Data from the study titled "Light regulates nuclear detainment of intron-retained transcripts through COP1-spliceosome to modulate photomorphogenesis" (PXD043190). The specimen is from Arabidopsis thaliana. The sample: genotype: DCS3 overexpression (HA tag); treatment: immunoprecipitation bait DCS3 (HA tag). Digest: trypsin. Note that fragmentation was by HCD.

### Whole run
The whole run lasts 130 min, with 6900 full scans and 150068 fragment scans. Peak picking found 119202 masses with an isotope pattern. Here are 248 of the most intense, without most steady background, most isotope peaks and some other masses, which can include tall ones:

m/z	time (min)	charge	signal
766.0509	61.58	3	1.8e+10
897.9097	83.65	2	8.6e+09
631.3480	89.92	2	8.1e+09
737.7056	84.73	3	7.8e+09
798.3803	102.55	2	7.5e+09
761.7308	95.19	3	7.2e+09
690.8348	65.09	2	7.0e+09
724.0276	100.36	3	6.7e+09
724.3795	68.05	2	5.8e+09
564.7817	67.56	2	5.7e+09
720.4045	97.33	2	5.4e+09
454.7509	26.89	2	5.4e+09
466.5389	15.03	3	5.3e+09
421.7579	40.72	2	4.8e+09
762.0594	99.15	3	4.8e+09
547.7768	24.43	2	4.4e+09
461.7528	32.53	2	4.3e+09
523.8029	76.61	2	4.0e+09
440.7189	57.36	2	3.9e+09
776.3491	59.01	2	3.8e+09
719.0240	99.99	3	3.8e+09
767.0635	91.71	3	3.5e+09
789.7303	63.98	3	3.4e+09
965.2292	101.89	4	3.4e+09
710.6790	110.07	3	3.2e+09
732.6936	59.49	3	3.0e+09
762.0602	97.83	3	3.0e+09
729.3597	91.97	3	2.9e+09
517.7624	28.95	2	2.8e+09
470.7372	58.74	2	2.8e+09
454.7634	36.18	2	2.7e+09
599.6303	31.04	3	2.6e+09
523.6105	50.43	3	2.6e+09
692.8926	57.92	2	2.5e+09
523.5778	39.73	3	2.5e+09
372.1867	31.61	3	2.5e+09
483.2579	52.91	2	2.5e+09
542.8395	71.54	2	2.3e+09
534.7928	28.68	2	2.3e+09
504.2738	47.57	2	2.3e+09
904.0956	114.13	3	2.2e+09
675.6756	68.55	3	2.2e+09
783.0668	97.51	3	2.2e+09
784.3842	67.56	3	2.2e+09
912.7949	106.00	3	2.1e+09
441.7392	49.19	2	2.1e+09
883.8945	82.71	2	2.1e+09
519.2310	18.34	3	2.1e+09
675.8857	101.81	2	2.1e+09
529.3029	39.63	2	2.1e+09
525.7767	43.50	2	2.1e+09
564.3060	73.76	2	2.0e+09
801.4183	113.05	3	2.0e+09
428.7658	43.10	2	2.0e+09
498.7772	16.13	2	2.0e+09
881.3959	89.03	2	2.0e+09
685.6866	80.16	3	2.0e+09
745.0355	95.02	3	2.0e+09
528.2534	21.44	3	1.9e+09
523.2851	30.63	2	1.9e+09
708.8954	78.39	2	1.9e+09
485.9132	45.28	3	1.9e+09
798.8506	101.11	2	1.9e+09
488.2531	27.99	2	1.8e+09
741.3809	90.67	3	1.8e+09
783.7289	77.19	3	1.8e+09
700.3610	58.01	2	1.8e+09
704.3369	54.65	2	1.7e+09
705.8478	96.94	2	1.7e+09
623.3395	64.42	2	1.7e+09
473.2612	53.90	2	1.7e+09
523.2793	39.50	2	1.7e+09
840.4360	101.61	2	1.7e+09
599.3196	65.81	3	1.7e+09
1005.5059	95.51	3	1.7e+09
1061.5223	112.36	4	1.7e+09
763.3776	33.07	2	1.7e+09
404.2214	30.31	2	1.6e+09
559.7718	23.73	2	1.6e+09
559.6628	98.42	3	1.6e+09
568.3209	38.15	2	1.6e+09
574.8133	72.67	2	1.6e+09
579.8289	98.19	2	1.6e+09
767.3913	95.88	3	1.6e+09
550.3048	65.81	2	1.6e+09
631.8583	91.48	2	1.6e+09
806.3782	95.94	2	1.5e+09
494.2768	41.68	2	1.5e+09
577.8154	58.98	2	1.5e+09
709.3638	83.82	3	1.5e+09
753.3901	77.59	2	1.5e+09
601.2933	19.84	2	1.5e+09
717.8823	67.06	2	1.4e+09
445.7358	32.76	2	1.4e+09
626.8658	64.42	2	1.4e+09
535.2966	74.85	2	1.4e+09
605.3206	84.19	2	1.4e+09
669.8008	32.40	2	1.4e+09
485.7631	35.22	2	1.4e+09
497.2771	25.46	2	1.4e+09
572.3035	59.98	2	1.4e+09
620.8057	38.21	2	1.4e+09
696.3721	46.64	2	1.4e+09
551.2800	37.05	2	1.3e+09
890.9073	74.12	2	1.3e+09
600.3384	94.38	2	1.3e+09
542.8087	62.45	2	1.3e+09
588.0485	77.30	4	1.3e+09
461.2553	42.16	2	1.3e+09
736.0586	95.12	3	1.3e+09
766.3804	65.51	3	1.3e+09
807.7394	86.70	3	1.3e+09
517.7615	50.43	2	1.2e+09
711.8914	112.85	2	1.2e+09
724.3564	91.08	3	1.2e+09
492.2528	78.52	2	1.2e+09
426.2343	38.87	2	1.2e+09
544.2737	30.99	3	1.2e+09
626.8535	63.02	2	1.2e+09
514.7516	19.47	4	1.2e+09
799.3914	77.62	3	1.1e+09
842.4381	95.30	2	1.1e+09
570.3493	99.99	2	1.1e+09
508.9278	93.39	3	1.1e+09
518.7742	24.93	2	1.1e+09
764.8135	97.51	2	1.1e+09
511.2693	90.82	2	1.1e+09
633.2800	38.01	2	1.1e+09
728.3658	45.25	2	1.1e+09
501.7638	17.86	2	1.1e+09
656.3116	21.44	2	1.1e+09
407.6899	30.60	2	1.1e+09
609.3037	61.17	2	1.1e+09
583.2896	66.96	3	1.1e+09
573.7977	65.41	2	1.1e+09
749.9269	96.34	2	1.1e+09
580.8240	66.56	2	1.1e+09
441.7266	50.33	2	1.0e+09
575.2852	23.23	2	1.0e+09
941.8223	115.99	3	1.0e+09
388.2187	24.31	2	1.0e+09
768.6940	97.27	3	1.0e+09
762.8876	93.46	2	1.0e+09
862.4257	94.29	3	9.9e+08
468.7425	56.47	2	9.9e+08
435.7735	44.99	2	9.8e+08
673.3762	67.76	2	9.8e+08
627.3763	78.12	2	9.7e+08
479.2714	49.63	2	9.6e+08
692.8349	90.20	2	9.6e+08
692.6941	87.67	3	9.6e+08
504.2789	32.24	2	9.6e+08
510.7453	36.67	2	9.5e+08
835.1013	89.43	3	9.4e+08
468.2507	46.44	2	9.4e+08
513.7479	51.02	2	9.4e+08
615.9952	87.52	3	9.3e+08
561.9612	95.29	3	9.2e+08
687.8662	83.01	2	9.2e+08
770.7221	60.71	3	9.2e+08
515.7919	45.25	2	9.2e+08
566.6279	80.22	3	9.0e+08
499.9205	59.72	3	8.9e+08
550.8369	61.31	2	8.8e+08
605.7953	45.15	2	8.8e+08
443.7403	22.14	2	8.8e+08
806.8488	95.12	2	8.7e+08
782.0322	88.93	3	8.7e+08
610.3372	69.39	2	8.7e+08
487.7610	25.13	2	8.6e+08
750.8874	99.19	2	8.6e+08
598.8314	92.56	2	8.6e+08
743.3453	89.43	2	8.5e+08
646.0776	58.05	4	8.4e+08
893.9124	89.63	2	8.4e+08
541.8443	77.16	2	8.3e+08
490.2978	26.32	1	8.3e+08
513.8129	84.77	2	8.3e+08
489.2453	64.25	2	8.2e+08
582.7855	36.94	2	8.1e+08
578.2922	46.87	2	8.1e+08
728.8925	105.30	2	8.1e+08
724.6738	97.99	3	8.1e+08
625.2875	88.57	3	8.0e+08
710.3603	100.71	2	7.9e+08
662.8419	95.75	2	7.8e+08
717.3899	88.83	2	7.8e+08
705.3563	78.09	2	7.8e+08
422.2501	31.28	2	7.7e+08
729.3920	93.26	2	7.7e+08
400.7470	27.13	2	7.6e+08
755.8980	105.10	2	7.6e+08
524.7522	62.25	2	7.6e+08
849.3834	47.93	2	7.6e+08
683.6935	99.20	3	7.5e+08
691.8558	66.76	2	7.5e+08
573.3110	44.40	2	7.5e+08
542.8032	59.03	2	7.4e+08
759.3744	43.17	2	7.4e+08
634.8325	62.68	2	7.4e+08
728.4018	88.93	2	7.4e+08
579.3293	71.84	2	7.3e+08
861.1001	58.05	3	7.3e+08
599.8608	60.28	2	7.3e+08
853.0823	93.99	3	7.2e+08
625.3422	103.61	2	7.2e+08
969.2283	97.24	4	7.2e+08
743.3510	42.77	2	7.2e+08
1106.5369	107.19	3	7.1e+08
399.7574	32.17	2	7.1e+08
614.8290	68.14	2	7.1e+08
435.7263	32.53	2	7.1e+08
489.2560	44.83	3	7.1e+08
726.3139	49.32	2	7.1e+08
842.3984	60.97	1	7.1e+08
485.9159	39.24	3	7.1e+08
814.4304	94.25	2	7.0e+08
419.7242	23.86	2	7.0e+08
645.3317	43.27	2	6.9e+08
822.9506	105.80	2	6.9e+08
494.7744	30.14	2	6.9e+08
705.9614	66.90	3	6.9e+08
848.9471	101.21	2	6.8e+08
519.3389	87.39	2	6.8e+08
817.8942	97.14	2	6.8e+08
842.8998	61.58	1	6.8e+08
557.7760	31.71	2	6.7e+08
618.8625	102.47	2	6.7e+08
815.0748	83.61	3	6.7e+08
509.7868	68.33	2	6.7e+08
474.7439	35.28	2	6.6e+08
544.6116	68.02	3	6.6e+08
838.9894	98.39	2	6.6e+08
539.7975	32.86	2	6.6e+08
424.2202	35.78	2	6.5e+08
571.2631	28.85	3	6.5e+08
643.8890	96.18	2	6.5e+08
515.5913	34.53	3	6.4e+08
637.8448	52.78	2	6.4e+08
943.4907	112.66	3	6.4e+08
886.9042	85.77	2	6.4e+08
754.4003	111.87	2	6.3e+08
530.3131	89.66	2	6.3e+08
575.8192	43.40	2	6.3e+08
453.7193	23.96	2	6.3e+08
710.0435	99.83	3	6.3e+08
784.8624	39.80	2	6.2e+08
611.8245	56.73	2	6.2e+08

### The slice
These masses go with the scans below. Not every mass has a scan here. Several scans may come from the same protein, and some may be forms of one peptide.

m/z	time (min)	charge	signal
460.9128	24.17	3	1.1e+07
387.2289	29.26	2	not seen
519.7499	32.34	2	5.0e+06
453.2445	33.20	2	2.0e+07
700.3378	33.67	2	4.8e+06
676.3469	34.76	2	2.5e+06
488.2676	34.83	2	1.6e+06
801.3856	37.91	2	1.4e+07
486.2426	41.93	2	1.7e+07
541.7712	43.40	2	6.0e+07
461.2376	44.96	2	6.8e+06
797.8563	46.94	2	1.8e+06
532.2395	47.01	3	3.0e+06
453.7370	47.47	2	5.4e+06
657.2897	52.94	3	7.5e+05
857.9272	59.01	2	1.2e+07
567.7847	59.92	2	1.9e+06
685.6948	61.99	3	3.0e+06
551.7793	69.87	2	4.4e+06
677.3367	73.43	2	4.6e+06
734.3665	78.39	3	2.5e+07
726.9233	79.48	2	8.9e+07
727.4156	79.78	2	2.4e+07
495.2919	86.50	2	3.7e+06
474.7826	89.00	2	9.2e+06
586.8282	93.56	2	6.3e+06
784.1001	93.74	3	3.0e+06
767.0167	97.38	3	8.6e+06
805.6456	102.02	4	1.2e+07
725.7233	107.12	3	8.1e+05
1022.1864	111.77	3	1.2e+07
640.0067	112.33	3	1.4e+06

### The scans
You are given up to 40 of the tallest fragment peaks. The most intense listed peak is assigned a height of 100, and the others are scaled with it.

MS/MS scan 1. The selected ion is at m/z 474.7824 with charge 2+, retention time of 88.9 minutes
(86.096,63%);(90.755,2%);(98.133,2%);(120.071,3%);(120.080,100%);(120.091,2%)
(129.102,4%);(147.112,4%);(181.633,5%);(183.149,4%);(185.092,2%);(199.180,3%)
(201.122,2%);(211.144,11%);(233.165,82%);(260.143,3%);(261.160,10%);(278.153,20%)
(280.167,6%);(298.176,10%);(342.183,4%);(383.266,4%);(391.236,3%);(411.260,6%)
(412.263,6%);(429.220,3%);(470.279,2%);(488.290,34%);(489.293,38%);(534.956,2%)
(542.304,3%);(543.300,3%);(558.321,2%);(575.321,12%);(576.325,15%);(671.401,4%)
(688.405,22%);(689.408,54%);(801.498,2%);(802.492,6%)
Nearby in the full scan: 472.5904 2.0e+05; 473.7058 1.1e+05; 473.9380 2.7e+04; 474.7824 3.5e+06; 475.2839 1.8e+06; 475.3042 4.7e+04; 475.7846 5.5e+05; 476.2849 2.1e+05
Plausible peptides:
#1 FILSPLMK [very high]
Assigned peaks: 86.096: Imm-L/I | 120.080: Imm-F | 129.102: y1-H2O | 147.112: y1 | 183.149: int PL-CO | 185.092: int SP | 201.122: int LS | 211.144: int PL | 233.165: a2 | 260.143: y2-H2O | 261.160: b2 | 278.153: y2 | 280.167: int LSP-H2O | 298.176: int LSP | 342.183: int PLM | 391.236: y3 | 411.260: int ILSP | 470.279: y4-H2O | 488.290: y4 | 558.321: b5 | 575.321: y5 | 688.405: y6 | 801.498: y7

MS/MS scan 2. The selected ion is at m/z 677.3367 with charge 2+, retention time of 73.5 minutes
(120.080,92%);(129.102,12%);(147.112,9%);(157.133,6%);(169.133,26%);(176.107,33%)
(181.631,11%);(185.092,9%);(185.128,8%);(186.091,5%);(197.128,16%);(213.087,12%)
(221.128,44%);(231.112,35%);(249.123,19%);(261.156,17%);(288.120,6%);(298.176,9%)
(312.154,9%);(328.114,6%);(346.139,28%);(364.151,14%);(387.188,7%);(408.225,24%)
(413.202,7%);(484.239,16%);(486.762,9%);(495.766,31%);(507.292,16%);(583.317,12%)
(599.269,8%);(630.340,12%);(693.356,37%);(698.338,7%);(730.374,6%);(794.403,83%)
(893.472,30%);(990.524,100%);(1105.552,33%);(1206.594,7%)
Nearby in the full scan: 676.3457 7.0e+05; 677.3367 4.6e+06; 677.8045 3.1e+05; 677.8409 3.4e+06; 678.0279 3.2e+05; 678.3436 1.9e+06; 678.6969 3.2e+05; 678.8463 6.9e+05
Plausible peptides:
#1 FTDPVTGEVFNK [very high]
Assigned peaks: 120.080: Imm-F | 129.102: y1-H2O | 147.112: y1 | 169.133: int PV-CO | 185.092: int DP-CO | 197.128: int PV | 213.087: int DP | 221.128: a2 | 231.112: b2-H2O | 249.123: b2 | 261.156: y2 | 288.120: int TGE | 298.176: int PVT | 312.154: int DPV | 346.139: b3-H2O | 364.151: b3 | 387.188: int VTGE | 408.225: y3 | 413.202: int TDPV | 484.239: int PVTGE | 486.762: y9-H2O++ | 495.766: y9++ | 507.292: y4 | 693.356: y6 | 794.403: y7 | 893.472: y8 | 990.524: y9 | 1105.552: y10 | 1206.594: y11

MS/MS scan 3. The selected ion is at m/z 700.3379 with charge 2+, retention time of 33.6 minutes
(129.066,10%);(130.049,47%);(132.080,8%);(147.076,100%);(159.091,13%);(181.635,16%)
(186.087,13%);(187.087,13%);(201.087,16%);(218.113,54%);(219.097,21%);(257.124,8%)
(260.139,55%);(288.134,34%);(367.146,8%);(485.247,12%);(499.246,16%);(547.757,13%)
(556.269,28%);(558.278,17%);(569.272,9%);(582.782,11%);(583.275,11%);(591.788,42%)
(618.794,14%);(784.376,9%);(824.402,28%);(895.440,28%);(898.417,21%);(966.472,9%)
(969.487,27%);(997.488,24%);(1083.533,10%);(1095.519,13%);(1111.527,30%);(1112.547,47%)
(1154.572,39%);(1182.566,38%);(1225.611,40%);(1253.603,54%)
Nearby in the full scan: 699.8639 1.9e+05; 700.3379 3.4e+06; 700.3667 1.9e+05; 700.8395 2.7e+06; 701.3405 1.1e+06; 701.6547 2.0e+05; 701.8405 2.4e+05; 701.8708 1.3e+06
Plausible peptides:
#1 TWGGRPENVNAAQ [very high]
Assigned peaks: 129.066: y1-H2O | 130.049: y1-NH3 | 147.076: y1 | 159.091: Imm-W | 186.087: int NA | 201.087: y2-NH3 | 218.113: y2 | 257.124: int NAA | 260.139: a2 | 288.134: b2 | 499.246: b9++ | 547.757: b10-NH3++ | 556.269: b10++ | 558.278: b5 | 582.782: b11-H2O++ | 583.275: b11-NH3++ | 591.788: b11++ | 618.794: b12-NH3++ | 784.376: b7 | 898.417: b8 | 969.487: a9 | 997.488: b9 | 1083.533: a10 | 1095.519: y11-NH3 | 1111.527: b10 | 1112.547: y11 | 1154.572: a11 | 1182.566: b11 | 1225.611: a12 | 1253.603: b12

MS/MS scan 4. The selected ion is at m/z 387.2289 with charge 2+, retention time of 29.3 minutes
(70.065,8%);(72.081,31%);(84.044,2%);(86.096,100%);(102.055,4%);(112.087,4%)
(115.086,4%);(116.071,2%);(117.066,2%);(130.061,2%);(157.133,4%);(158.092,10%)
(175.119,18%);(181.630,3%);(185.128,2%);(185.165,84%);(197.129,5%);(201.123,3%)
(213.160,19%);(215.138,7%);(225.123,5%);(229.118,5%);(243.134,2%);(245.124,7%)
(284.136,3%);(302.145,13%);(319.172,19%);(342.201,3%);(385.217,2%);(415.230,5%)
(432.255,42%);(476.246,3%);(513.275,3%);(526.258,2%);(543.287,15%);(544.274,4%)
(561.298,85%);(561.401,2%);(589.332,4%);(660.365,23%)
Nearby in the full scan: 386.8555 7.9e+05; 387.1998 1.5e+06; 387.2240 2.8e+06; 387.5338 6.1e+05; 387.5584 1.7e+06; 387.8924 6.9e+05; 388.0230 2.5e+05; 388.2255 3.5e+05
Plausible peptides:
#1 LVELGSR [very high]
Assigned peaks: 72.081: Imm-V | 84.044: Imm-E-H2O | 86.096: Imm-L/I | 102.055: Imm-E | 112.087: Imm-R-NH3 | 158.092: y1-NH3 | 175.119: y1 | 185.165: a2 | 201.123: int VE-CO | 213.160: b2 | 215.138: int EL-CO | 225.123: int EL-H2O | 229.118: int VE | 243.134: int EL | 245.124: y2-NH3 | 302.145: y3-NH3 | 319.172: y3 | 342.201: b3 | 415.230: y4-NH3 | 432.255: y4 | 543.287: y5-H2O | 544.274: y5-NH3 | 561.298: y5 | 660.365: y6

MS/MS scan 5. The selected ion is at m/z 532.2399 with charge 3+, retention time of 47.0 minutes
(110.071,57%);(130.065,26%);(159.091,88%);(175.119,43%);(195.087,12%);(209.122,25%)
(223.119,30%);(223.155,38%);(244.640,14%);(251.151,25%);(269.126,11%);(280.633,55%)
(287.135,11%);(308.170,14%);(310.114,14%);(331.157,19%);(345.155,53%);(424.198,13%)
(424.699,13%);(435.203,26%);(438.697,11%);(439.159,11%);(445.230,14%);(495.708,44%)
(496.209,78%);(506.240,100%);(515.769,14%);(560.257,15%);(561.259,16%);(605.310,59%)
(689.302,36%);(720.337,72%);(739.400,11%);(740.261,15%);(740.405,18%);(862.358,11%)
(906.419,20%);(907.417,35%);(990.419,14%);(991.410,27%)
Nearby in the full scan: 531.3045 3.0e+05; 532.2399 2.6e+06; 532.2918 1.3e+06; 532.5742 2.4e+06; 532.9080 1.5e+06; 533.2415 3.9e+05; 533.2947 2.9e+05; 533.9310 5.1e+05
Plausible peptides:
#1 HIGHDEWDVAMER [very high]
Assigned peaks: 110.071: Imm-H | 159.091: Imm-W | 175.119: y1 | 195.087: int GH | 223.119: b4++ | 223.155: a2 | 251.151: b2 | 280.633: b5++ | 287.135: y2-NH3 | 308.170: b3 | 310.114: int GHD | 345.155: b6++ | 435.203: y3 | 439.159: int GHDE | 445.230: b4 | 495.708: b8++ | 506.240: y4 | 560.257: b5 | 605.310: y5 | 689.302: b6 | 720.337: y6 | 906.419: y7 | 990.419: b8

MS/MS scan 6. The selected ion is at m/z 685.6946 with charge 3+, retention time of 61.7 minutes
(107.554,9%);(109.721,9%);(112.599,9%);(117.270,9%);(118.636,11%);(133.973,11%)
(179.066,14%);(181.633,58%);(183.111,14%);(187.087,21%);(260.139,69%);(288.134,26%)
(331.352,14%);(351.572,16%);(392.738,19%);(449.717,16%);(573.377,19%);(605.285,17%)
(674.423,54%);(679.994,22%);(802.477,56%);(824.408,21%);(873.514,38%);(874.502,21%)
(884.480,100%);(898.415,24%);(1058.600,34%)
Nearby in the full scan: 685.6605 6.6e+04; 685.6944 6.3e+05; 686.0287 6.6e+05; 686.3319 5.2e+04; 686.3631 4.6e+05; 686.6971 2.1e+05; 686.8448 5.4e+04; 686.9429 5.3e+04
Compared with scan 3, the neutral mass is about 655.40 Da heavier. Recurring here: that scan's b2 and b8. Shifted by that mass: scan 3's y1 to 802.477 (y7 here), y2 to 873.514 (y8 here).
Plausible peptides:
#1 TWGGRPENVNAAQTTLLAR [high]
Assigned peaks: 260.139: a2 | 288.134: b2 | 392.738: y7-H2O++ | 449.717: b8++ | 573.377: y5 | 674.423: y6 | 802.477: y7 | 873.514: y8 | 884.480: y17++ | 898.415: b8 | 1058.600: y10

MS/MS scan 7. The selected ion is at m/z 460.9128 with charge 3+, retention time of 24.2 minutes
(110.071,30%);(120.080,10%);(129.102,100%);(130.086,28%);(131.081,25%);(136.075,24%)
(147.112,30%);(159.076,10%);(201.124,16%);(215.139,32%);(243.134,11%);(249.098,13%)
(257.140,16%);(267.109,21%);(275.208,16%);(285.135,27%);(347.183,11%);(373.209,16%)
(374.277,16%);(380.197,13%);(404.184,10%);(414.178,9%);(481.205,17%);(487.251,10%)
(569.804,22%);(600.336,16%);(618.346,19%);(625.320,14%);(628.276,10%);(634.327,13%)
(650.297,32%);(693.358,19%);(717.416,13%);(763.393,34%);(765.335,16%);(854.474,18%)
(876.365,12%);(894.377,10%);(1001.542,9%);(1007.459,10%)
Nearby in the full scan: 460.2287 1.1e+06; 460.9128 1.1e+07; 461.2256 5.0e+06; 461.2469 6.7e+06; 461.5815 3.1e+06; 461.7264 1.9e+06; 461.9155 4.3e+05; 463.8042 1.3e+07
Plausible peptides:
#1 IEHFHVEDVKK [very high]
Assigned peaks: 110.071: Imm-H | 120.080: Imm-F | 129.102: y1-H2O | 130.086: y1-NH3 | 147.112: y1 | 215.139: a2 | 243.134: b2 | 249.098: int EH-H2O | 257.140: int HF-CO | 267.109: int EH | 275.208: y2 | 285.135: int HF | 374.277: y3 | 380.197: b3 | 414.178: int EHF | 481.205: int HVED | 569.804: y9++ | 600.336: y5-H2O | 618.346: y5 | 625.320: y10-H2O++ | 634.327: y10++ | 717.416: y6 | 763.393: b6 | 854.474: y7 | 1001.542: y8 | 1007.459: b8

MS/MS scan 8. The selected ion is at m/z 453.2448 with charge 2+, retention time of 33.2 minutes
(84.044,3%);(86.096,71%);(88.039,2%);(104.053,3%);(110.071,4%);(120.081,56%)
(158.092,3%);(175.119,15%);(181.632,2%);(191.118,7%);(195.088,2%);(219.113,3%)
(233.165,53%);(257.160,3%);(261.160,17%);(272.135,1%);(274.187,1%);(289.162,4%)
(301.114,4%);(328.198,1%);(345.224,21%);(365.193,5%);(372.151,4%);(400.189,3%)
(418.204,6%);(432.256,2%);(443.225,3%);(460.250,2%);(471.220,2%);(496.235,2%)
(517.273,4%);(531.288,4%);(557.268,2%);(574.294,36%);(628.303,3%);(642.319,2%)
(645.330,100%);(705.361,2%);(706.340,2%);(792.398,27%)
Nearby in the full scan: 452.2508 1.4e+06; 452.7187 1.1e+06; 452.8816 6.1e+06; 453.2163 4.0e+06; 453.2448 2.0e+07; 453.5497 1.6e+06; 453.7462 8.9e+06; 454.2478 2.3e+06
Plausible peptides:
#1 LFAANQNK [high]
#2 LFANAQNK [very low]
These differ by one swap of neighbours.
Assigned peaks (best match): 84.044: Imm-Q-NH3 | 86.096: Imm-L/I | 120.081: Imm-F | 191.118: int FA-CO | 219.113: int FA | 233.165: a2 | 261.160: b2 | 517.273: b5 | 557.268: y5-NH3 | 574.294: y5 | 628.303: b6-NH3 | 645.330: b6 | 792.398: y7

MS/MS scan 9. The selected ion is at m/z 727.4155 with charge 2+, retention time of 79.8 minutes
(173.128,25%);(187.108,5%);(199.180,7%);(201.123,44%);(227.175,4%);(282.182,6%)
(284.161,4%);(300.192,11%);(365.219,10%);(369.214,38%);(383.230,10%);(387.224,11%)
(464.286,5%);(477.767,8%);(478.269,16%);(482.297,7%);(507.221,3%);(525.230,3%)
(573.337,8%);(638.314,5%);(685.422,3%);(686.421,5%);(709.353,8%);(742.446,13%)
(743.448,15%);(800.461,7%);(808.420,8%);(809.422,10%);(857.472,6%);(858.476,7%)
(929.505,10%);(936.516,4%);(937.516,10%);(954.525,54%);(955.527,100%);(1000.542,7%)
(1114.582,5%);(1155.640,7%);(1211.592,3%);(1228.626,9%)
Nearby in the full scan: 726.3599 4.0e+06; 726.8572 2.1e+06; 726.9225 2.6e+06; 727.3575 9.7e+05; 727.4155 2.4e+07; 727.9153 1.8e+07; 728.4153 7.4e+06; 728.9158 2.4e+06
Plausible peptides:
#1 TVVSIPN[Deamidated]GPSALAVK [very high]
Assigned peaks: 173.128: a2 | 187.108: int VS | 201.123: b2 | 282.182: b3-H2O | 300.192: b3 | 369.214: b4-H2O | 387.224: b4 | 477.767: y10++ | 482.297: b5-H2O | 525.230: int PN[Deamidated]GPSA | 685.422: y7 | 742.446: y8 | 857.472: y9 | 936.516: y10-H2O | 954.525: y10

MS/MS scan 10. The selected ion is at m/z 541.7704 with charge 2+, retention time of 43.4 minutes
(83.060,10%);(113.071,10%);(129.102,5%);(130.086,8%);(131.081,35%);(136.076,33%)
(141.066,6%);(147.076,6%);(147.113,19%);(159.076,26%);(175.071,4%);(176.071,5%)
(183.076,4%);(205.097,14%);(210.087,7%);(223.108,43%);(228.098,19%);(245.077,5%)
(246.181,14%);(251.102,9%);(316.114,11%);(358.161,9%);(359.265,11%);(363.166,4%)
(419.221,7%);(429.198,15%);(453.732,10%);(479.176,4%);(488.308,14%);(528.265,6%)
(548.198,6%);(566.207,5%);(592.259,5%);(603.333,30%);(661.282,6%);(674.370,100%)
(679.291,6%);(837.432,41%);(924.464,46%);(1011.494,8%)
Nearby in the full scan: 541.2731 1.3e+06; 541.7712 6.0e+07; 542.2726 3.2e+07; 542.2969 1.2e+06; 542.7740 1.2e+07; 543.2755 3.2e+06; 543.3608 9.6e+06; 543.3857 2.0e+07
Plausible peptides:
#1 ASSYADELVK [very high]
Assigned peaks: 129.102: y1-H2O | 130.086: y1-NH3 | 131.081: a2 | 136.076: Imm-Y | 141.066: b2-H2O | 147.076: int SS-CO | 147.113: y1 | 159.076: b2 | 175.071: int SS | 223.108: int SY-CO | 228.098: b3-H2O | 245.077: int DE | 246.181: y2 | 251.102: int SY | 316.114: int ADE | 358.161: int DEL | 359.265: y3 | 419.221: y7++ | 429.198: int ADEL | 453.732: y8-H2O++ | 479.176: int YADE | 488.308: y4 | 603.333: y5 | 674.370: y6 | 837.432: y7 | 924.464: y8 | 1011.494: y9

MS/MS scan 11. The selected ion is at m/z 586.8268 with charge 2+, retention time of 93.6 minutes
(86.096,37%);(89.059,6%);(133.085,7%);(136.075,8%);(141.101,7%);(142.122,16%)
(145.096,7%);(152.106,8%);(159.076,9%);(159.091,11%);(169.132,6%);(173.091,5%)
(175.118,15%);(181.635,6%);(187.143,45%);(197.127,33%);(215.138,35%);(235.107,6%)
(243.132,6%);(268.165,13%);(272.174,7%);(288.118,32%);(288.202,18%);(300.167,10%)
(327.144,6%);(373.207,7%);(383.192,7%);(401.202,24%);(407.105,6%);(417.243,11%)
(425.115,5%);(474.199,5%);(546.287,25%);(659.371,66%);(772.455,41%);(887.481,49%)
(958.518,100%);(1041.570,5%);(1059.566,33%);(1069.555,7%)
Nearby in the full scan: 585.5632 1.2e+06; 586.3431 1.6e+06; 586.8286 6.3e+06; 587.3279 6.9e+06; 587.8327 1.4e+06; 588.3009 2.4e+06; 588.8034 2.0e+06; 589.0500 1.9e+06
Plausible peptides:
#1 LTADILEELR [very high]
Assigned peaks: 86.096: Imm-L/I | 145.096: int TA-CO | 173.091: int TA | 175.118: y1 | 187.143: a2 | 197.127: b2-H2O | 215.138: b2 | 243.132: int LE | 268.165: b3-H2O | 288.118: int TAD | 288.202: y2 | 373.207: a4 | 383.192: b4-H2O | 401.202: b4 | 417.243: y3 | 546.287: y4 | 659.371: y5 | 772.455: y6 | 887.481: y7 | 958.518: y8 | 1059.566: y9

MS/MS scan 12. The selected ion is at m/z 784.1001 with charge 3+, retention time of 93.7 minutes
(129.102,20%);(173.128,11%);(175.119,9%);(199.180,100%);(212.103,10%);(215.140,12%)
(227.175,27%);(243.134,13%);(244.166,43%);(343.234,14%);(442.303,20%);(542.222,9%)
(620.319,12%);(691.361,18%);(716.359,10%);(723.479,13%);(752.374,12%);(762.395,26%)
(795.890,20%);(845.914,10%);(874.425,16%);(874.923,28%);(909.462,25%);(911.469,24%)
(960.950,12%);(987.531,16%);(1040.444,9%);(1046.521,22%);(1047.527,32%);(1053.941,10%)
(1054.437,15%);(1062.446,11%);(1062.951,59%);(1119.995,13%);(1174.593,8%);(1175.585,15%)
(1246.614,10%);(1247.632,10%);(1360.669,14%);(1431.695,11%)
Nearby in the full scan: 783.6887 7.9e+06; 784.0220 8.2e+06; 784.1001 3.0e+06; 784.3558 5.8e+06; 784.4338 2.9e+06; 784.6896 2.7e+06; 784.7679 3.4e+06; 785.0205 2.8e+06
Plausible peptides:
#1 SLKLPIAPNSNEVDTESLVVPK [low]
Assigned peaks: 129.102: y1-H2O | 173.128: a2 | 244.166: y2 | 343.234: y3 | 442.303: b4 | 723.479: b7 | 987.531: y9

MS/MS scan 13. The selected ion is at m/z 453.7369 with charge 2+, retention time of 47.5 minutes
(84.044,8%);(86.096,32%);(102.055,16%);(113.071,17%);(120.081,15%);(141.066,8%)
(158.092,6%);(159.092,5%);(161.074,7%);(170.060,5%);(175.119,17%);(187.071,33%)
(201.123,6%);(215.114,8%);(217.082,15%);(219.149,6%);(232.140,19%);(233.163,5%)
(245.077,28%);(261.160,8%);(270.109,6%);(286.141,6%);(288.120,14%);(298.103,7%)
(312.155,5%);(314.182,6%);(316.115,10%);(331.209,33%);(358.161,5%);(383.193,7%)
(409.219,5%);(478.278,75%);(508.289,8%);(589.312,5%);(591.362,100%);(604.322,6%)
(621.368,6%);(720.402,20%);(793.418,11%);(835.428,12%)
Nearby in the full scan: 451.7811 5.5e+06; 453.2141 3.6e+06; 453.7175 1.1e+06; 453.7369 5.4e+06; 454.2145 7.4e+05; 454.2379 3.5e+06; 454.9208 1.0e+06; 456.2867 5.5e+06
Plausible peptides:
#1 AN[Deamidated]ELFVGR [very high]
Assigned peaks: 84.044: Imm-E-H2O | 86.096: Imm-L/I | 102.055: Imm-E | 120.081: Imm-F | 158.092: y1-NH3 | 175.119: y1 | 187.071: b2 | 215.114: y2-NH3 | 217.082: int N[Deamidated]E-CO | 232.140: y2 | 233.163: int LF-CO | 245.077: int N[Deamidated]E | 261.160: int LF | 288.120: a3 | 298.103: b3-H2O | 314.182: y3-NH3 | 316.115: b3 | 331.209: y3 | 358.161: int N[Deamidated]EL | 409.219: y7-H2O++ | 478.278: y4 | 591.362: y5 | 720.402: y6 | 835.428: y7

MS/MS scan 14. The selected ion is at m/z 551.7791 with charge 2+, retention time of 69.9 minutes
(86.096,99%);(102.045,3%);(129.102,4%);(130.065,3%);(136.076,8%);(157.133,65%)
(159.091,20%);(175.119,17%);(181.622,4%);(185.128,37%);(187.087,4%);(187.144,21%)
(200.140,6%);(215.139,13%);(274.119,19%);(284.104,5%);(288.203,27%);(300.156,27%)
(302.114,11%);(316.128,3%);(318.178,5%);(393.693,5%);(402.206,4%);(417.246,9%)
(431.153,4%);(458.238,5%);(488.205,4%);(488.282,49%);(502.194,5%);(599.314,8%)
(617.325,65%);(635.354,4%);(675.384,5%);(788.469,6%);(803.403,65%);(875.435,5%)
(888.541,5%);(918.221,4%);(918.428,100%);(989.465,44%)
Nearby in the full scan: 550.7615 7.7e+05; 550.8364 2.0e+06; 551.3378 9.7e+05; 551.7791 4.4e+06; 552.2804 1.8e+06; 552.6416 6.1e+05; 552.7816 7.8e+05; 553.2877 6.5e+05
Plausible peptides:
#1 LADWEAELR [very high]
Assigned peaks: 86.096: Imm-L/I | 157.133: a2 | 159.091: Imm-W | 175.119: y1 | 185.128: b2 | 274.119: int DW-CO | 288.203: y2 | 300.156: b3 | 302.114: int DW | 316.128: int WE | 393.693: y6-NH3++ | 402.206: y6++ | 417.246: y3 | 431.153: int DWE | 488.282: y4 | 502.194: int ADWE | 599.314: y5-H2O | 617.325: y5 | 803.403: y6 | 918.428: y7 | 989.465: y8

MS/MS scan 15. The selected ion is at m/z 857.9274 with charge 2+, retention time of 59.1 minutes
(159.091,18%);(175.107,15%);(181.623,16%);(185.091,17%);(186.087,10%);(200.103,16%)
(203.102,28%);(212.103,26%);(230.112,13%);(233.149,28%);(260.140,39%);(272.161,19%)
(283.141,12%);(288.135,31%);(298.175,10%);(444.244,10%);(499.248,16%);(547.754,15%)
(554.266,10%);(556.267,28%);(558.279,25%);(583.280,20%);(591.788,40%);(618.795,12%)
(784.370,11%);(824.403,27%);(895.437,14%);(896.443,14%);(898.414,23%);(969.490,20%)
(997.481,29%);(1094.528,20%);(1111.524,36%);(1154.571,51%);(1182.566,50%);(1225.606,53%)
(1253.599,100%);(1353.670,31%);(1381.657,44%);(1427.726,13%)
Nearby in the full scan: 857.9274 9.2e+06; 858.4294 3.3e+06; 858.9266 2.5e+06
Against scan 3, the neutral mass is about 315.18 Da heavier. The peaks in common include scan 3's b8, b9, b9++, b10, b10++, b11, b11++ and b12. Moved by the same mass: that scan's y11 to 1427.726 (y14 here).
Plausible peptides:
#1 TWGGRPENVNAAQTTL [very high]
Assigned peaks: 159.091: Imm-W | 175.107: int TT-CO | 185.091: int TT-H2O | 186.087: int NA | 200.103: int AQ | 203.102: int TT | 212.103: int QT-H2O | 230.112: int QT | 233.149: y2 | 260.140: a2 | 288.135: b2 | 444.244: y4-H2O | 499.248: b9++ | 547.754: b10-NH3++ | 556.267: b10++ | 558.279: b5 | 583.280: b11-NH3++ | 591.788: b11++ | 618.795: b12-NH3++ | 784.370: b7 | 898.414: b8 | 969.490: a9 | 997.481: b9 | 1111.524: b10 | 1154.571: a11 | 1182.566: b11 | 1225.606: a12 | 1253.599: b12 | 1353.670: y13-NH3 | 1381.657: b13 | 1427.726: y14

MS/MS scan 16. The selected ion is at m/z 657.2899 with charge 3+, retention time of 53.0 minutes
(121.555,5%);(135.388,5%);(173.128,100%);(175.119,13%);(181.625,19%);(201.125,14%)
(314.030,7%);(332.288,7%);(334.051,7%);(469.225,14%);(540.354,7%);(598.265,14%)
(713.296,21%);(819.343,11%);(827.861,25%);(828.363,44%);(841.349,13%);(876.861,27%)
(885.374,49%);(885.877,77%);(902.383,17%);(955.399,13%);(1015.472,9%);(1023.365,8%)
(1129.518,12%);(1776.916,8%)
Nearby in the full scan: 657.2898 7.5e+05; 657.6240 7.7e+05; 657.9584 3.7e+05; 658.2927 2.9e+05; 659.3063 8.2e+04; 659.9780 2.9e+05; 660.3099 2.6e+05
Plausible peptides:
#1 SLDGERDELNQDEYMR [very high]
Assigned peaks: 173.128: a2 | 175.119: y1 | 201.125: b2 | 469.225: y3 | 598.265: y4 | 713.296: y5 | 819.343: y13-NH3++ | 827.861: y13++ | 828.363: y13++ 13C | 841.349: y6 | 876.861: y14-NH3++ | 885.374: y14++ | 885.877: y14++ 13C | 902.383: b8 | 955.399: y7 | 1015.472: b9 | 1129.518: b10

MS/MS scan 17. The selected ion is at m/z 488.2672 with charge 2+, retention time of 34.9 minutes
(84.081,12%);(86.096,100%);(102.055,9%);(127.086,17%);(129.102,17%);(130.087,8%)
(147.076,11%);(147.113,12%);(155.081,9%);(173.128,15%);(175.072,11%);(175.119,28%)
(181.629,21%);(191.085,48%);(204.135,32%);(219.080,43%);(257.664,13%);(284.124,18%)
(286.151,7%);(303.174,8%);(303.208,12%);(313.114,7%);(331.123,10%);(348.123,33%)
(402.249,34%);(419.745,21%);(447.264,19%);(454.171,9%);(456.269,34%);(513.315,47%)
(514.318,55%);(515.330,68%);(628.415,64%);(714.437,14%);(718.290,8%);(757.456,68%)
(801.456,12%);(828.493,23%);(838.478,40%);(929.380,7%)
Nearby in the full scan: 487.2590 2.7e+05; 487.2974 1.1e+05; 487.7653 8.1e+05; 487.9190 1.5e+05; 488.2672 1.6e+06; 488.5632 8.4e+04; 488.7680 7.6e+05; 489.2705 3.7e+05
Plausible peptides:
#1 M[Oxidation]AEILVQR [very high]
Assigned peaks: 86.096: Imm-L/I | 102.055: Imm-E | 155.081: b2-CH4SO | 175.119: y1 | 191.085: a2 | 219.080: b2 | 284.124: b3-CH4SO | 286.151: y2-NH3 | 303.174: y2 | 348.123: b3 | 402.249: y3 | 456.269: prec-CH4SO++ | 515.330: y4 | 628.415: y5 | 757.456: y6 | 828.493: y7

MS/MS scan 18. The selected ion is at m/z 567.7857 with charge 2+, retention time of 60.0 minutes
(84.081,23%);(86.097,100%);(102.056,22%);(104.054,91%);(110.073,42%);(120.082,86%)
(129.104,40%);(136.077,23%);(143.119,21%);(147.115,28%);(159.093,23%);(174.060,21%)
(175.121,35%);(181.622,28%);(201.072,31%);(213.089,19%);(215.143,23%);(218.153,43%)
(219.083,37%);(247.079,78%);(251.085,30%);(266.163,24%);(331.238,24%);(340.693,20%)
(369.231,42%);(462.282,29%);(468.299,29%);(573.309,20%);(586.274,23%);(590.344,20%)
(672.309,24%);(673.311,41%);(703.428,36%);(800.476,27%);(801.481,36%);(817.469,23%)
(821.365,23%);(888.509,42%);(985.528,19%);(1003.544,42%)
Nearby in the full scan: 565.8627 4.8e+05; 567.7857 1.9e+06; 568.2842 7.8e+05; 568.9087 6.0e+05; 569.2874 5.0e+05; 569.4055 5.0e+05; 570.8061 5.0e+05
Plausible peptides:
#1 MDANLQMIAK [very high]
Assigned peaks: 84.081: Imm-K-NH3 | 86.097: Imm-L/I | 104.054: Imm-M | 129.104: y1-H2O | 147.115: y1 | 218.153: y2 | 219.083: a2 | 247.079: b2 | 331.238: y3 | 462.282: y4 | 573.309: y5-NH3 | 590.344: y5 | 673.311: b6 | 703.428: y6 | 817.469: y7 | 888.509: y8 | 985.528: y9-H2O | 1003.544: y9

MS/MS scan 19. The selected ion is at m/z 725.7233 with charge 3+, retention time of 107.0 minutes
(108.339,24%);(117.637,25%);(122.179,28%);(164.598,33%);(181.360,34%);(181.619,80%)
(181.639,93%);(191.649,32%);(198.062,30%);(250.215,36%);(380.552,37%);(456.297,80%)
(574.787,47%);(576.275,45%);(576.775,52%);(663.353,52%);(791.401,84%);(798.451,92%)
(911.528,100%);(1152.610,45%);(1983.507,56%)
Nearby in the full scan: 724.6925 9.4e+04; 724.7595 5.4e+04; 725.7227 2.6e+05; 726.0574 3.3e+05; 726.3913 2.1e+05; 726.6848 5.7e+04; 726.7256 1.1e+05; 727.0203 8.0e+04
Plausible peptides:
#1 TRELYQVNM[Oxidation]ILDNLPALR [high]
Assigned peaks: 456.297: y4 | 576.275: b9++ | 576.775: b9++ 13C | 663.353: b5 | 791.401: b6 | 798.451: y7 | 911.528: y8

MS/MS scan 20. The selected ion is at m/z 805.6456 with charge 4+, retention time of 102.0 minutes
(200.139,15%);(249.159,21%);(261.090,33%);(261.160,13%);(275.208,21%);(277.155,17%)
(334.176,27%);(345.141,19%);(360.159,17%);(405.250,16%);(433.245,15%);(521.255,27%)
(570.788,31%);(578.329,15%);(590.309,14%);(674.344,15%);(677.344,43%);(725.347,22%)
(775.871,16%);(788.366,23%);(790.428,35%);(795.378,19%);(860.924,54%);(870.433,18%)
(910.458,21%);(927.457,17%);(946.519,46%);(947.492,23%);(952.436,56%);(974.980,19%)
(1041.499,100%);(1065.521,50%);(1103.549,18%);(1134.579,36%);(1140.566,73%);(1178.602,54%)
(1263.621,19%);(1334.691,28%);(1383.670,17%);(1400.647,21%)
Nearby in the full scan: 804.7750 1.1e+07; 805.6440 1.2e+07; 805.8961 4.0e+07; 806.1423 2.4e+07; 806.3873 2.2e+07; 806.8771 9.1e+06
Plausible peptides:
#1 VLVHEYEGNVMEVIGTGEEGMGVISEADKK [very high]
Assigned peaks: 261.090: int ME | 275.208: y2 | 345.141: int GTGE | 360.159: int VME | 521.255: b9++ | 570.788: b10++ | 578.329: b5 | 590.309: y5 | 677.344: y6 | 725.347: y14++ | 775.871: y15++ | 790.428: y7 | 795.378: y16-H2O++ | 860.924: y17++ | 870.433: b7 | 910.458: y18++ | 927.457: b8 | 946.519: y9 | 974.980: y19++ | 1041.499: b9 | 1134.579: y11 | 1140.566: b10 | 1263.621: y12 | 1400.647: b12

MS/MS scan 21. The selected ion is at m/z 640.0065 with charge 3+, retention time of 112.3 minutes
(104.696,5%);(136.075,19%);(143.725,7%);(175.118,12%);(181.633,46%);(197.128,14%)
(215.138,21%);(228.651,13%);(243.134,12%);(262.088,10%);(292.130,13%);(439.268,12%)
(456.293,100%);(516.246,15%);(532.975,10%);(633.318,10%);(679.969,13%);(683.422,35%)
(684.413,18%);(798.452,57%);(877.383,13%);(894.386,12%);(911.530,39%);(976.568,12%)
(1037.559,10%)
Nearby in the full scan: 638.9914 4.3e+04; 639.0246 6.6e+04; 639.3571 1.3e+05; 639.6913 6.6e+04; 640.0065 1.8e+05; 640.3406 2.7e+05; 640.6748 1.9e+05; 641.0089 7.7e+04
Against scan 19, this peptide measures about 257.15 Da lighter. Recurring here: scan 19's y4, y7 and y8.
Plausible peptides:
#1 ELYQVNM[Oxidation]ILDNLPALR [very high]
Assigned peaks: 136.075: Imm-Y | 175.118: y1 | 215.138: a2 | 228.651: y4++ | 243.134: b2 | 262.088: int NM[Oxidation] | 292.130: int YQ | 439.268: y4-NH3 | 456.293: y4 | 516.246: b4-H2O | 633.318: b5 | 683.422: y6 | 798.452: y7 | 877.383: b7-NH3 | 911.530: y8

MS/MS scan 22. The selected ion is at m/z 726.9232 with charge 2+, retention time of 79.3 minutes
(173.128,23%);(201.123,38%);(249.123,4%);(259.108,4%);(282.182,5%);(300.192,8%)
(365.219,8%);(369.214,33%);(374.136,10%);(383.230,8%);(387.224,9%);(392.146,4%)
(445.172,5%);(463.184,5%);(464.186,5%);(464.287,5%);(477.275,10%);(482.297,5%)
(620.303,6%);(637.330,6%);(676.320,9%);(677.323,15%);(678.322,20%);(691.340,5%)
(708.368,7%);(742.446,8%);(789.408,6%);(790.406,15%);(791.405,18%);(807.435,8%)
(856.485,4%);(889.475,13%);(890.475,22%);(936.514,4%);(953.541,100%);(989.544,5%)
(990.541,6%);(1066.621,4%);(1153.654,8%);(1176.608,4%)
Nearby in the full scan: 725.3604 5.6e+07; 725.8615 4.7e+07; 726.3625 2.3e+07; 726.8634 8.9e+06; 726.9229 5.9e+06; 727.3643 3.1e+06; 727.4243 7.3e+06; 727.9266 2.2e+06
Relative to scan 9, the neutral mass is about 0.98 Da lighter. Recurring here: scan 9's b2, b3, b4 and y8. Moved by the same mass, divided by the ion's charge: that scan's y9 to 856.485, y10 to 953.541, y10++ to 477.275.
Plausible peptides:
#1 TVVSIPNGPSALAVK [high]
Assigned peaks: 173.128: a2 | 201.123: b2 | 282.182: b3-H2O | 300.192: b3 | 369.214: b4-H2O | 387.224: b4 | 477.275: y10++ | 482.297: b5-H2O | 742.446: y8 | 856.485: y9 | 936.514: y10-NH3 | 953.541: y10 | 1066.621: y11 | 1153.654: y12

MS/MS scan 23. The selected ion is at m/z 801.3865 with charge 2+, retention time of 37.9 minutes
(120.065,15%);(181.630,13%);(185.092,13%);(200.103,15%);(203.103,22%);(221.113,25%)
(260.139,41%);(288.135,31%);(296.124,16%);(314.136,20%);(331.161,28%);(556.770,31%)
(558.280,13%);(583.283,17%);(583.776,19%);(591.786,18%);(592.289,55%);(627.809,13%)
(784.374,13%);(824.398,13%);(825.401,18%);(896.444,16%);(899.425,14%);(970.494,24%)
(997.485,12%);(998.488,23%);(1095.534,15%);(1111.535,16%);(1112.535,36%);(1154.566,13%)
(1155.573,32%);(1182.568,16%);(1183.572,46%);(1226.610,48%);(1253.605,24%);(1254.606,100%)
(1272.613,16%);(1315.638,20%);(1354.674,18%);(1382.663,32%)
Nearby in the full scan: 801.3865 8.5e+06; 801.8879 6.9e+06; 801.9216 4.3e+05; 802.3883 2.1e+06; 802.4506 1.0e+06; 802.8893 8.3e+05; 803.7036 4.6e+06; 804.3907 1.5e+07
Relative to scan 15, this peptide measures about 113.08 Da lighter. Shared peaks include that scan's b2, b5, b7, b9, b10, b11, b11++ and b12. Shifted by that mass: that scan's y2 to 120.065 (y1 here).
Plausible peptides:
#1 TWGGRPENVNAAQTT [very high]
Assigned peaks: 120.065: y1 | 200.103: int AQ | 203.103: y2-H2O | 221.113: y2 | 260.139: a2 | 288.135: b2 | 331.161: y3-H2O | 558.280: b5 | 591.786: b11++ | 592.289: y11-NH3++ | 784.374: b7 | 997.485: b9 | 1111.535: b10 | 1154.566: a11 | 1182.568: b11 | 1183.572: y11-NH3 | 1253.605: b12

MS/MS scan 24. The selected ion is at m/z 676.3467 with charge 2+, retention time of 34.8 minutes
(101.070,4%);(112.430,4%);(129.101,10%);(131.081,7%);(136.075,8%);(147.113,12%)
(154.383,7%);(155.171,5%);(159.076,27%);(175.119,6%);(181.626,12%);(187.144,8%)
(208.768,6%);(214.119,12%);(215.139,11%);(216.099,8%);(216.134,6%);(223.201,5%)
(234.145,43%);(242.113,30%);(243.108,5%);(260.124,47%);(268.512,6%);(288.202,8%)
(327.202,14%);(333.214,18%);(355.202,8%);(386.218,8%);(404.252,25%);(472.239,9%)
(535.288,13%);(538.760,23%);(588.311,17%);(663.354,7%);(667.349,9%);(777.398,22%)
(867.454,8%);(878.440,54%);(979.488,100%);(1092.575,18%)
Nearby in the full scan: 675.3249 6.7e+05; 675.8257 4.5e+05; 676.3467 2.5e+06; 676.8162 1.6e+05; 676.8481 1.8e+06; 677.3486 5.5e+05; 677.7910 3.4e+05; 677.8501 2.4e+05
Plausible peptides:
#1 TGTLTTNQMAVSK [very high]
Assigned peaks: 101.070: Imm-Q | 129.101: y1-H2O | 131.081: a2 | 147.113: y1 | 159.076: b2 | 187.144: int TL-CO | 215.139: int TL | 216.099: int TN | 216.134: y2-H2O | 234.145: y2 | 242.113: b3-H2O | 243.108: int NQ | 260.124: b3 | 333.214: y3 | 355.202: b4-H2O | 404.252: y4 | 535.288: y5 | 588.311: y11-H2O++ | 663.354: y6 | 667.349: prec-H2O++ | 777.398: y7 | 878.440: y8 | 979.488: y9 | 1092.575: y10

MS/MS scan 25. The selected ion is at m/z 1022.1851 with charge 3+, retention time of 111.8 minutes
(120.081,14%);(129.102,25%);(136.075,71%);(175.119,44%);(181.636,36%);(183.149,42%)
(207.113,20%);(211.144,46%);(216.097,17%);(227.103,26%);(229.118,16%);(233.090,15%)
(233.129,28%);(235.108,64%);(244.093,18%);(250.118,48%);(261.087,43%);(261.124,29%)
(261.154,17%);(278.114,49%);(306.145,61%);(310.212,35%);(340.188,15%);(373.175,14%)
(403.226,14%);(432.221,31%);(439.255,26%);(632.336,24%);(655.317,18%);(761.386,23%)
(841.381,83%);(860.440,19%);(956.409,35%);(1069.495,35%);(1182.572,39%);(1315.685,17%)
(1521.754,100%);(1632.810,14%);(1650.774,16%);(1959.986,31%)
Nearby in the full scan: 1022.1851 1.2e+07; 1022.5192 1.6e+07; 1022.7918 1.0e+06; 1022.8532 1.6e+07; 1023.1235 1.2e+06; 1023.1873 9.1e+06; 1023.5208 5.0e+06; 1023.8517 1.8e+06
Plausible peptides:
#1 YAAISQDSGLVPIVEPEILLDGEHDIDR [high]
Assigned peaks: 136.075: Imm-Y | 175.119: y1 | 183.149: int PI-CO | 207.113: a2 | 211.144: int PI | 216.097: int SQ | 227.103: int EP | 229.118: int VE | 235.108: b2 | 244.093: int QD | 306.145: b3 | 310.212: int LVP | 340.188: int PEI | 403.226: y3 | 439.255: int PIVE | 655.317: y5 | 761.386: y13++ | 841.381: y7 | 956.409: y8 | 1069.495: y9 | 1182.572: y10 | 1315.685: b13 | 1521.754: y13 | 1650.774: y14 | 1959.986: y17

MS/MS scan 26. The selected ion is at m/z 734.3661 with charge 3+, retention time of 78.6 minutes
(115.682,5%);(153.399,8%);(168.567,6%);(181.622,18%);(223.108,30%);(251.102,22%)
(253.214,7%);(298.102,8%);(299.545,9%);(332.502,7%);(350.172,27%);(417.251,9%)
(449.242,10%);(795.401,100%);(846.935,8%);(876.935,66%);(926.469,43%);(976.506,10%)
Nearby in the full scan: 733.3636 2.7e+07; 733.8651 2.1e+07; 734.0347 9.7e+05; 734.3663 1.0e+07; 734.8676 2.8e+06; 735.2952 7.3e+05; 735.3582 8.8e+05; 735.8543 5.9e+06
Plausible peptides:
#1 SYVVYPEEAPRPPSPDELR [high]
Assigned peaks: 223.108: a2 | 251.102: b2 | 350.172: b3 | 417.251: y3 | 449.242: b4 | 795.401: y14++ | 876.935: y15++ | 926.469: y16++

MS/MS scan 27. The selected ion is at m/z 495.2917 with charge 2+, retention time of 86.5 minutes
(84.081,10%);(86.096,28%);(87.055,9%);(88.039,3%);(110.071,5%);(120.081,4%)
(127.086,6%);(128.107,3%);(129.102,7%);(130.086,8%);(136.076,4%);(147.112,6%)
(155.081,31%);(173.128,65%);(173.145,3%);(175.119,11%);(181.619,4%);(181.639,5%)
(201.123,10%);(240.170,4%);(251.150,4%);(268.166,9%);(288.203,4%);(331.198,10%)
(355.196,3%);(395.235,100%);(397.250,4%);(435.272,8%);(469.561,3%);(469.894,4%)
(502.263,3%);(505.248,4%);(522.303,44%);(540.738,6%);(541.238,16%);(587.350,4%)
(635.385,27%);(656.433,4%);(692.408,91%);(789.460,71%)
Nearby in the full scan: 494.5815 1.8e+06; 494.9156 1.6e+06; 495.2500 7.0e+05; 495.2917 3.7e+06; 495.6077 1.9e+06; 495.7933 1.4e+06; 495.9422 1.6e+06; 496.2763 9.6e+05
Plausible peptides:
#1 SLPGKFVNK [moderate]
Assigned peaks: 84.081: Imm-K-NH3 | 86.096: Imm-L/I | 87.055: Imm-N | 120.081: Imm-F | 127.086: int PG-CO | 129.102: y1-H2O | 130.086: y1-NH3 | 147.112: y1 | 155.081: int PG | 173.128: a2 | 201.123: b2 | 268.166: int LPG | 355.196: b4 | 395.235: y7++ | 635.385: y5 | 692.408: y6 | 789.460: y7

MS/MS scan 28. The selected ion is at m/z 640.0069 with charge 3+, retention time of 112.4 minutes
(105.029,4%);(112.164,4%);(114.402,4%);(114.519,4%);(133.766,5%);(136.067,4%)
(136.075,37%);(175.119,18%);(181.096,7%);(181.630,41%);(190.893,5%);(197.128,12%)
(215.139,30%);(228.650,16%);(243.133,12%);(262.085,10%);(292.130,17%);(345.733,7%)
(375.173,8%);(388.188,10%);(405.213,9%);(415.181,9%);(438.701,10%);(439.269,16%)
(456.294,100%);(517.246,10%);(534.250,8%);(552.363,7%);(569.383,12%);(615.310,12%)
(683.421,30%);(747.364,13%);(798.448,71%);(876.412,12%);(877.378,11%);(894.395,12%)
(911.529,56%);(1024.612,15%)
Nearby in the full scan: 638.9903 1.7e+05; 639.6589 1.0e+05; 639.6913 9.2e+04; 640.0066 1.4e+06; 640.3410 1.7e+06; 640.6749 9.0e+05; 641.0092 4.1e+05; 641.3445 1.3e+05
Same precursor as scan 21 and at about the same time. The peaks in common include scan 21's b2, y1, y4, y4++, y6, y7 and y8.
Plausible peptides:
#1 ELYQVNM[Oxidation]ILDNLPALR [very high]
Assigned peaks: 136.075: Imm-Y | 175.119: y1 | 215.139: a2 | 228.650: y4++ | 243.133: b2 | 262.085: int NM[Oxidation] | 292.130: int YQ | 388.188: b3-H2O | 405.213: int LYQ | 439.269: y4-NH3 | 456.294: y4 | 534.250: b4 | 569.383: y5 | 615.310: b5-H2O | 683.421: y6 | 747.364: b6 | 798.448: y7 | 877.378: b7-NH3 | 894.395: b7 | 911.529: y8 | 1024.612: y9

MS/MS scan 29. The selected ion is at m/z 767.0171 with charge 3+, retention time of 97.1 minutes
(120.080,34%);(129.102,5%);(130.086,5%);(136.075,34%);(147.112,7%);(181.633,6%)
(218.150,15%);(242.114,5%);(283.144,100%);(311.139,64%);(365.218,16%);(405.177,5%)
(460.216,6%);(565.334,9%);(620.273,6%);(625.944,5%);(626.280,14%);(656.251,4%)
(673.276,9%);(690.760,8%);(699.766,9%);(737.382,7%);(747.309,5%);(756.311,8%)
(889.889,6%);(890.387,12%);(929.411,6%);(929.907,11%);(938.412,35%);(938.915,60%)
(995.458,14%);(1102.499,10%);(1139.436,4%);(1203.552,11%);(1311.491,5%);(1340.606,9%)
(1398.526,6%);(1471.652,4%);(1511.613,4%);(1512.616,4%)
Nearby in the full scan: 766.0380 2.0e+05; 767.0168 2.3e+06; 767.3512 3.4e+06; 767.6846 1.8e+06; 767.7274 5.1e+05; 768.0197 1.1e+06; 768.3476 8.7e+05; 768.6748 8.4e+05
Plausible peptides:
#1 FYLPGSYMHTYSDGDSIFAK [very high]
Assigned peaks: 120.080: Imm-F | 129.102: y1-H2O | 130.086: y1-NH3 | 136.075: Imm-Y | 147.112: y1 | 218.150: y2 | 242.114: int PGS | 283.144: a2 | 311.139: b2 | 365.218: y3 | 405.177: int PGSY | 565.334: y5 | 625.944: y17+++ | 673.276: int PGSYMH | 737.382: y7 | 889.889: y16++ | 890.387: y16++ 13C | 929.411: y17-H2O++ | 929.907: y17-NH3++ | 938.412: y17++ | 938.915: y17++ 13C | 1102.499: y10 | 1203.552: y11 | 1340.606: y12 | 1471.652: y13

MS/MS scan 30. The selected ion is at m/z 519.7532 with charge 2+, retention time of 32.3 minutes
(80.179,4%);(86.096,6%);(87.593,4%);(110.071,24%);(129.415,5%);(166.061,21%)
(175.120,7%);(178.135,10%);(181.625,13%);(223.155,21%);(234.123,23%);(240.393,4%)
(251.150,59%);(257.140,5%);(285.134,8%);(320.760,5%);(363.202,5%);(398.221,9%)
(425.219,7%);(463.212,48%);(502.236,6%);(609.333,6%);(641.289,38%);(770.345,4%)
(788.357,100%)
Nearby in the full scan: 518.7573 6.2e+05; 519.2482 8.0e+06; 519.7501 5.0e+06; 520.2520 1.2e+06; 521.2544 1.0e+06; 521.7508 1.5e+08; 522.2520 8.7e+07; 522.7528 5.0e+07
Plausible peptides:
#1 LHFSESYR [very high]
Assigned peaks: 86.096: Imm-L/I | 110.071: Imm-H | 175.120: y1 | 223.155: a2 | 234.123: b4-H2O++ | 251.150: b2 | 257.140: int HF-CO | 285.134: int HF | 398.221: b3 | 425.219: y3 | 463.212: y7++ | 641.289: y5 | 770.345: y6-H2O | 788.357: y6

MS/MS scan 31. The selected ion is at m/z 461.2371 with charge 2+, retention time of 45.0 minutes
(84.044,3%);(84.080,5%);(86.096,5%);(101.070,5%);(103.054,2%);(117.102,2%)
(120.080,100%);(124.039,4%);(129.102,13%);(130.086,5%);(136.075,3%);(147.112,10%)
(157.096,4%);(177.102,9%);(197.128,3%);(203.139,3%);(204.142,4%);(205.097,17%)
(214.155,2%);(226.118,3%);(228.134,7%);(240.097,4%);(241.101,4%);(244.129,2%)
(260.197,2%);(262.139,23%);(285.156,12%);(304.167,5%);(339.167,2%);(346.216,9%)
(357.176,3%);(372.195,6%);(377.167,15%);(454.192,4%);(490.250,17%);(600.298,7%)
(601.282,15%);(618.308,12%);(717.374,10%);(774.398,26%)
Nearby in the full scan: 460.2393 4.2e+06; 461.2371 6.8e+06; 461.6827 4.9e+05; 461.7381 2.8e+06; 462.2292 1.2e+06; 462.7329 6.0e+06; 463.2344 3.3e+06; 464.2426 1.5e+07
Plausible peptides:
#1 FGVQIDDK [very high]
Assigned peaks: 84.044: Imm-Q-NH3 | 84.080: Imm-K-NH3 | 86.096: Imm-L/I | 101.070: Imm-Q | 120.080: Imm-F | 129.102: y1-H2O | 130.086: y1-NH3 | 147.112: y1 | 157.096: int GV | 177.102: a2 | 205.097: b2 | 228.134: int VQ | 244.129: y2-H2O | 262.139: y2 | 285.156: int GVQ | 304.167: b3 | 357.176: int QID | 377.167: y3 | 490.250: y4 | 600.298: y5-H2O | 601.282: y5-NH3 | 618.308: y5 | 717.374: y6 | 774.398: y7

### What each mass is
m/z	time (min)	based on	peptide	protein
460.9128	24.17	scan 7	IEHFHVEDVKK	rpoA
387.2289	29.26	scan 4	LVELGSR	MRS2-11
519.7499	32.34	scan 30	LHFSESYR	Uncharacterized protein (A0A178UYH6)
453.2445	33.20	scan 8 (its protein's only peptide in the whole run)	LFAANQNK	At5g47540 (rests on one peptide)
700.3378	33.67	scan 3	TWGGRPENVNAAQ	FBA2
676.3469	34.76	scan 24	TGTLTTNQMAVSK	ECA1 (or a close relative)
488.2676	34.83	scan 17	M[Oxidation]AEILVQR	VAC14
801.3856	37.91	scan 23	TWGGRPENVNAAQTT	FBA2
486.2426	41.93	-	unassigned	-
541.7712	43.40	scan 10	ASSYADELVK	FBA2
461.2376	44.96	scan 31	FGVQIDDK	SCAMP4
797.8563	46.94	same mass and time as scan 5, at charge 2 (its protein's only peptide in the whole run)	HIGHDEWDVAMER	At3g08610 (rests on one peptide)
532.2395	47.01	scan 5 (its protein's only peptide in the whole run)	HIGHDEWDVAMER	At3g08610 (rests on one peptide)
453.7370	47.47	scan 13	AN[Deamidated]ELFVGR	PSBS
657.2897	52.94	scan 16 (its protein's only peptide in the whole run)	SLDGERDELNQDEYMR	ANL2 (rests on one peptide)
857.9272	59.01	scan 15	TWGGRPENVNAAQTTL	FBA2
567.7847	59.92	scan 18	MDANLQMIAK	ECA1 (or a close relative)
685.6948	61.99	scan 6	TWGGRPENVNAAQTTLLAR	FBA2
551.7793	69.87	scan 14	LADWEAELR	SCAMP4
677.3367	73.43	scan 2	FTDPVTGEVFNK	Uncharacterized protein (A0A178UYH6)
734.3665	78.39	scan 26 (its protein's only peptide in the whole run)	SYVVYPEEAPRPPSPDELR	hypothetical protein (A0A7G2EXA5) (rests on one peptide)
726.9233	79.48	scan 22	TVVSIPNGPSALAVK	FBA2 (or a close relative)
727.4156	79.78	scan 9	TVVSIPN[Deamidated]GPSALAVK	FBA2 (or a close relative)
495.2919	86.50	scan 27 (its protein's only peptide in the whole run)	SLPGKFVNK (uncertain)	MED20B, if the peptide is right (rests on one peptide)
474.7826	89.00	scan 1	FILSPLMK	rpoA
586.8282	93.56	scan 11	LTADILEELR	MRS2-11
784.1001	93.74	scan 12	SLKLPIAPNSNEVDTESLVVPK (uncertain)	hypothetical protein (A0A7G2DSW7), if the peptide is right
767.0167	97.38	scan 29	FYLPGSYMHTYSDGDSIFAK	TMN12
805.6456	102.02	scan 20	VLVHEYEGNVMEVIGTGEEGMGVISEADKK	TMN12
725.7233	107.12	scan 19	TRELYQVNM[Oxidation]ILDNLPALR	TMN12
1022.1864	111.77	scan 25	YAAISQDSGLVPIVEPEILLDGEHDIDR	FBA2
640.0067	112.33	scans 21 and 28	ELYQVNM[Oxidation]ILDNLPALR	TMN12

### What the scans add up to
- Scans 1 and 7: 2 peptides of DNA-directed RNA polymerase subunit alpha (rpoA, P56762). These scans cover residues 32-39 and 311-321 of its 329 residues.
- Scans 2 and 30: 2 peptides of Uncharacterized protein (AXX17_At4g34080, A0A178UYH6). These scans cover residues 126-137 and 356-363 of its 461 residues.
- Scans 3, 6, 9, 10, 15, 22, 23 and 25: 7 peptides of Fructose-bisphosphate aldolase 2, chloroplastic (FBA2, Q944G9). These scans cover residues 48-57, 188-202, 211-238 and 348-366 of its 398 residues. 1 of the peptides could also come from a close relative.
- Scans 4 and 11: 2 peptides of Magnesium transporter MRS2-11, chloroplastic (MRS2-11, Q058N4). These scans cover residues 273-282 and 288-294 of its 459 residues.
- Scans 14 and 31: 2 peptides of Secretory carrier-associated membrane protein 4 (SCAMP4, Q9C6X2). These scans cover residues 61-69 and 85-92 of its 264 residues.
- Scans 18 and 24: 2 peptides of Calcium-transporting ATPase 1, endoplasmic reticulum-type (ECA1, P92939). These scans cover residues 385-397 and 433-442 of its 1061 residues. Each could also come from a close relative.
- Scans 19, 20, 21, 28 and 29: 4 peptides of Transmembrane 9 superfamily member 12 (TMN12, F4JRE0). These scans cover residues 21-40, 118-135 and 171-200 of its 652 residues.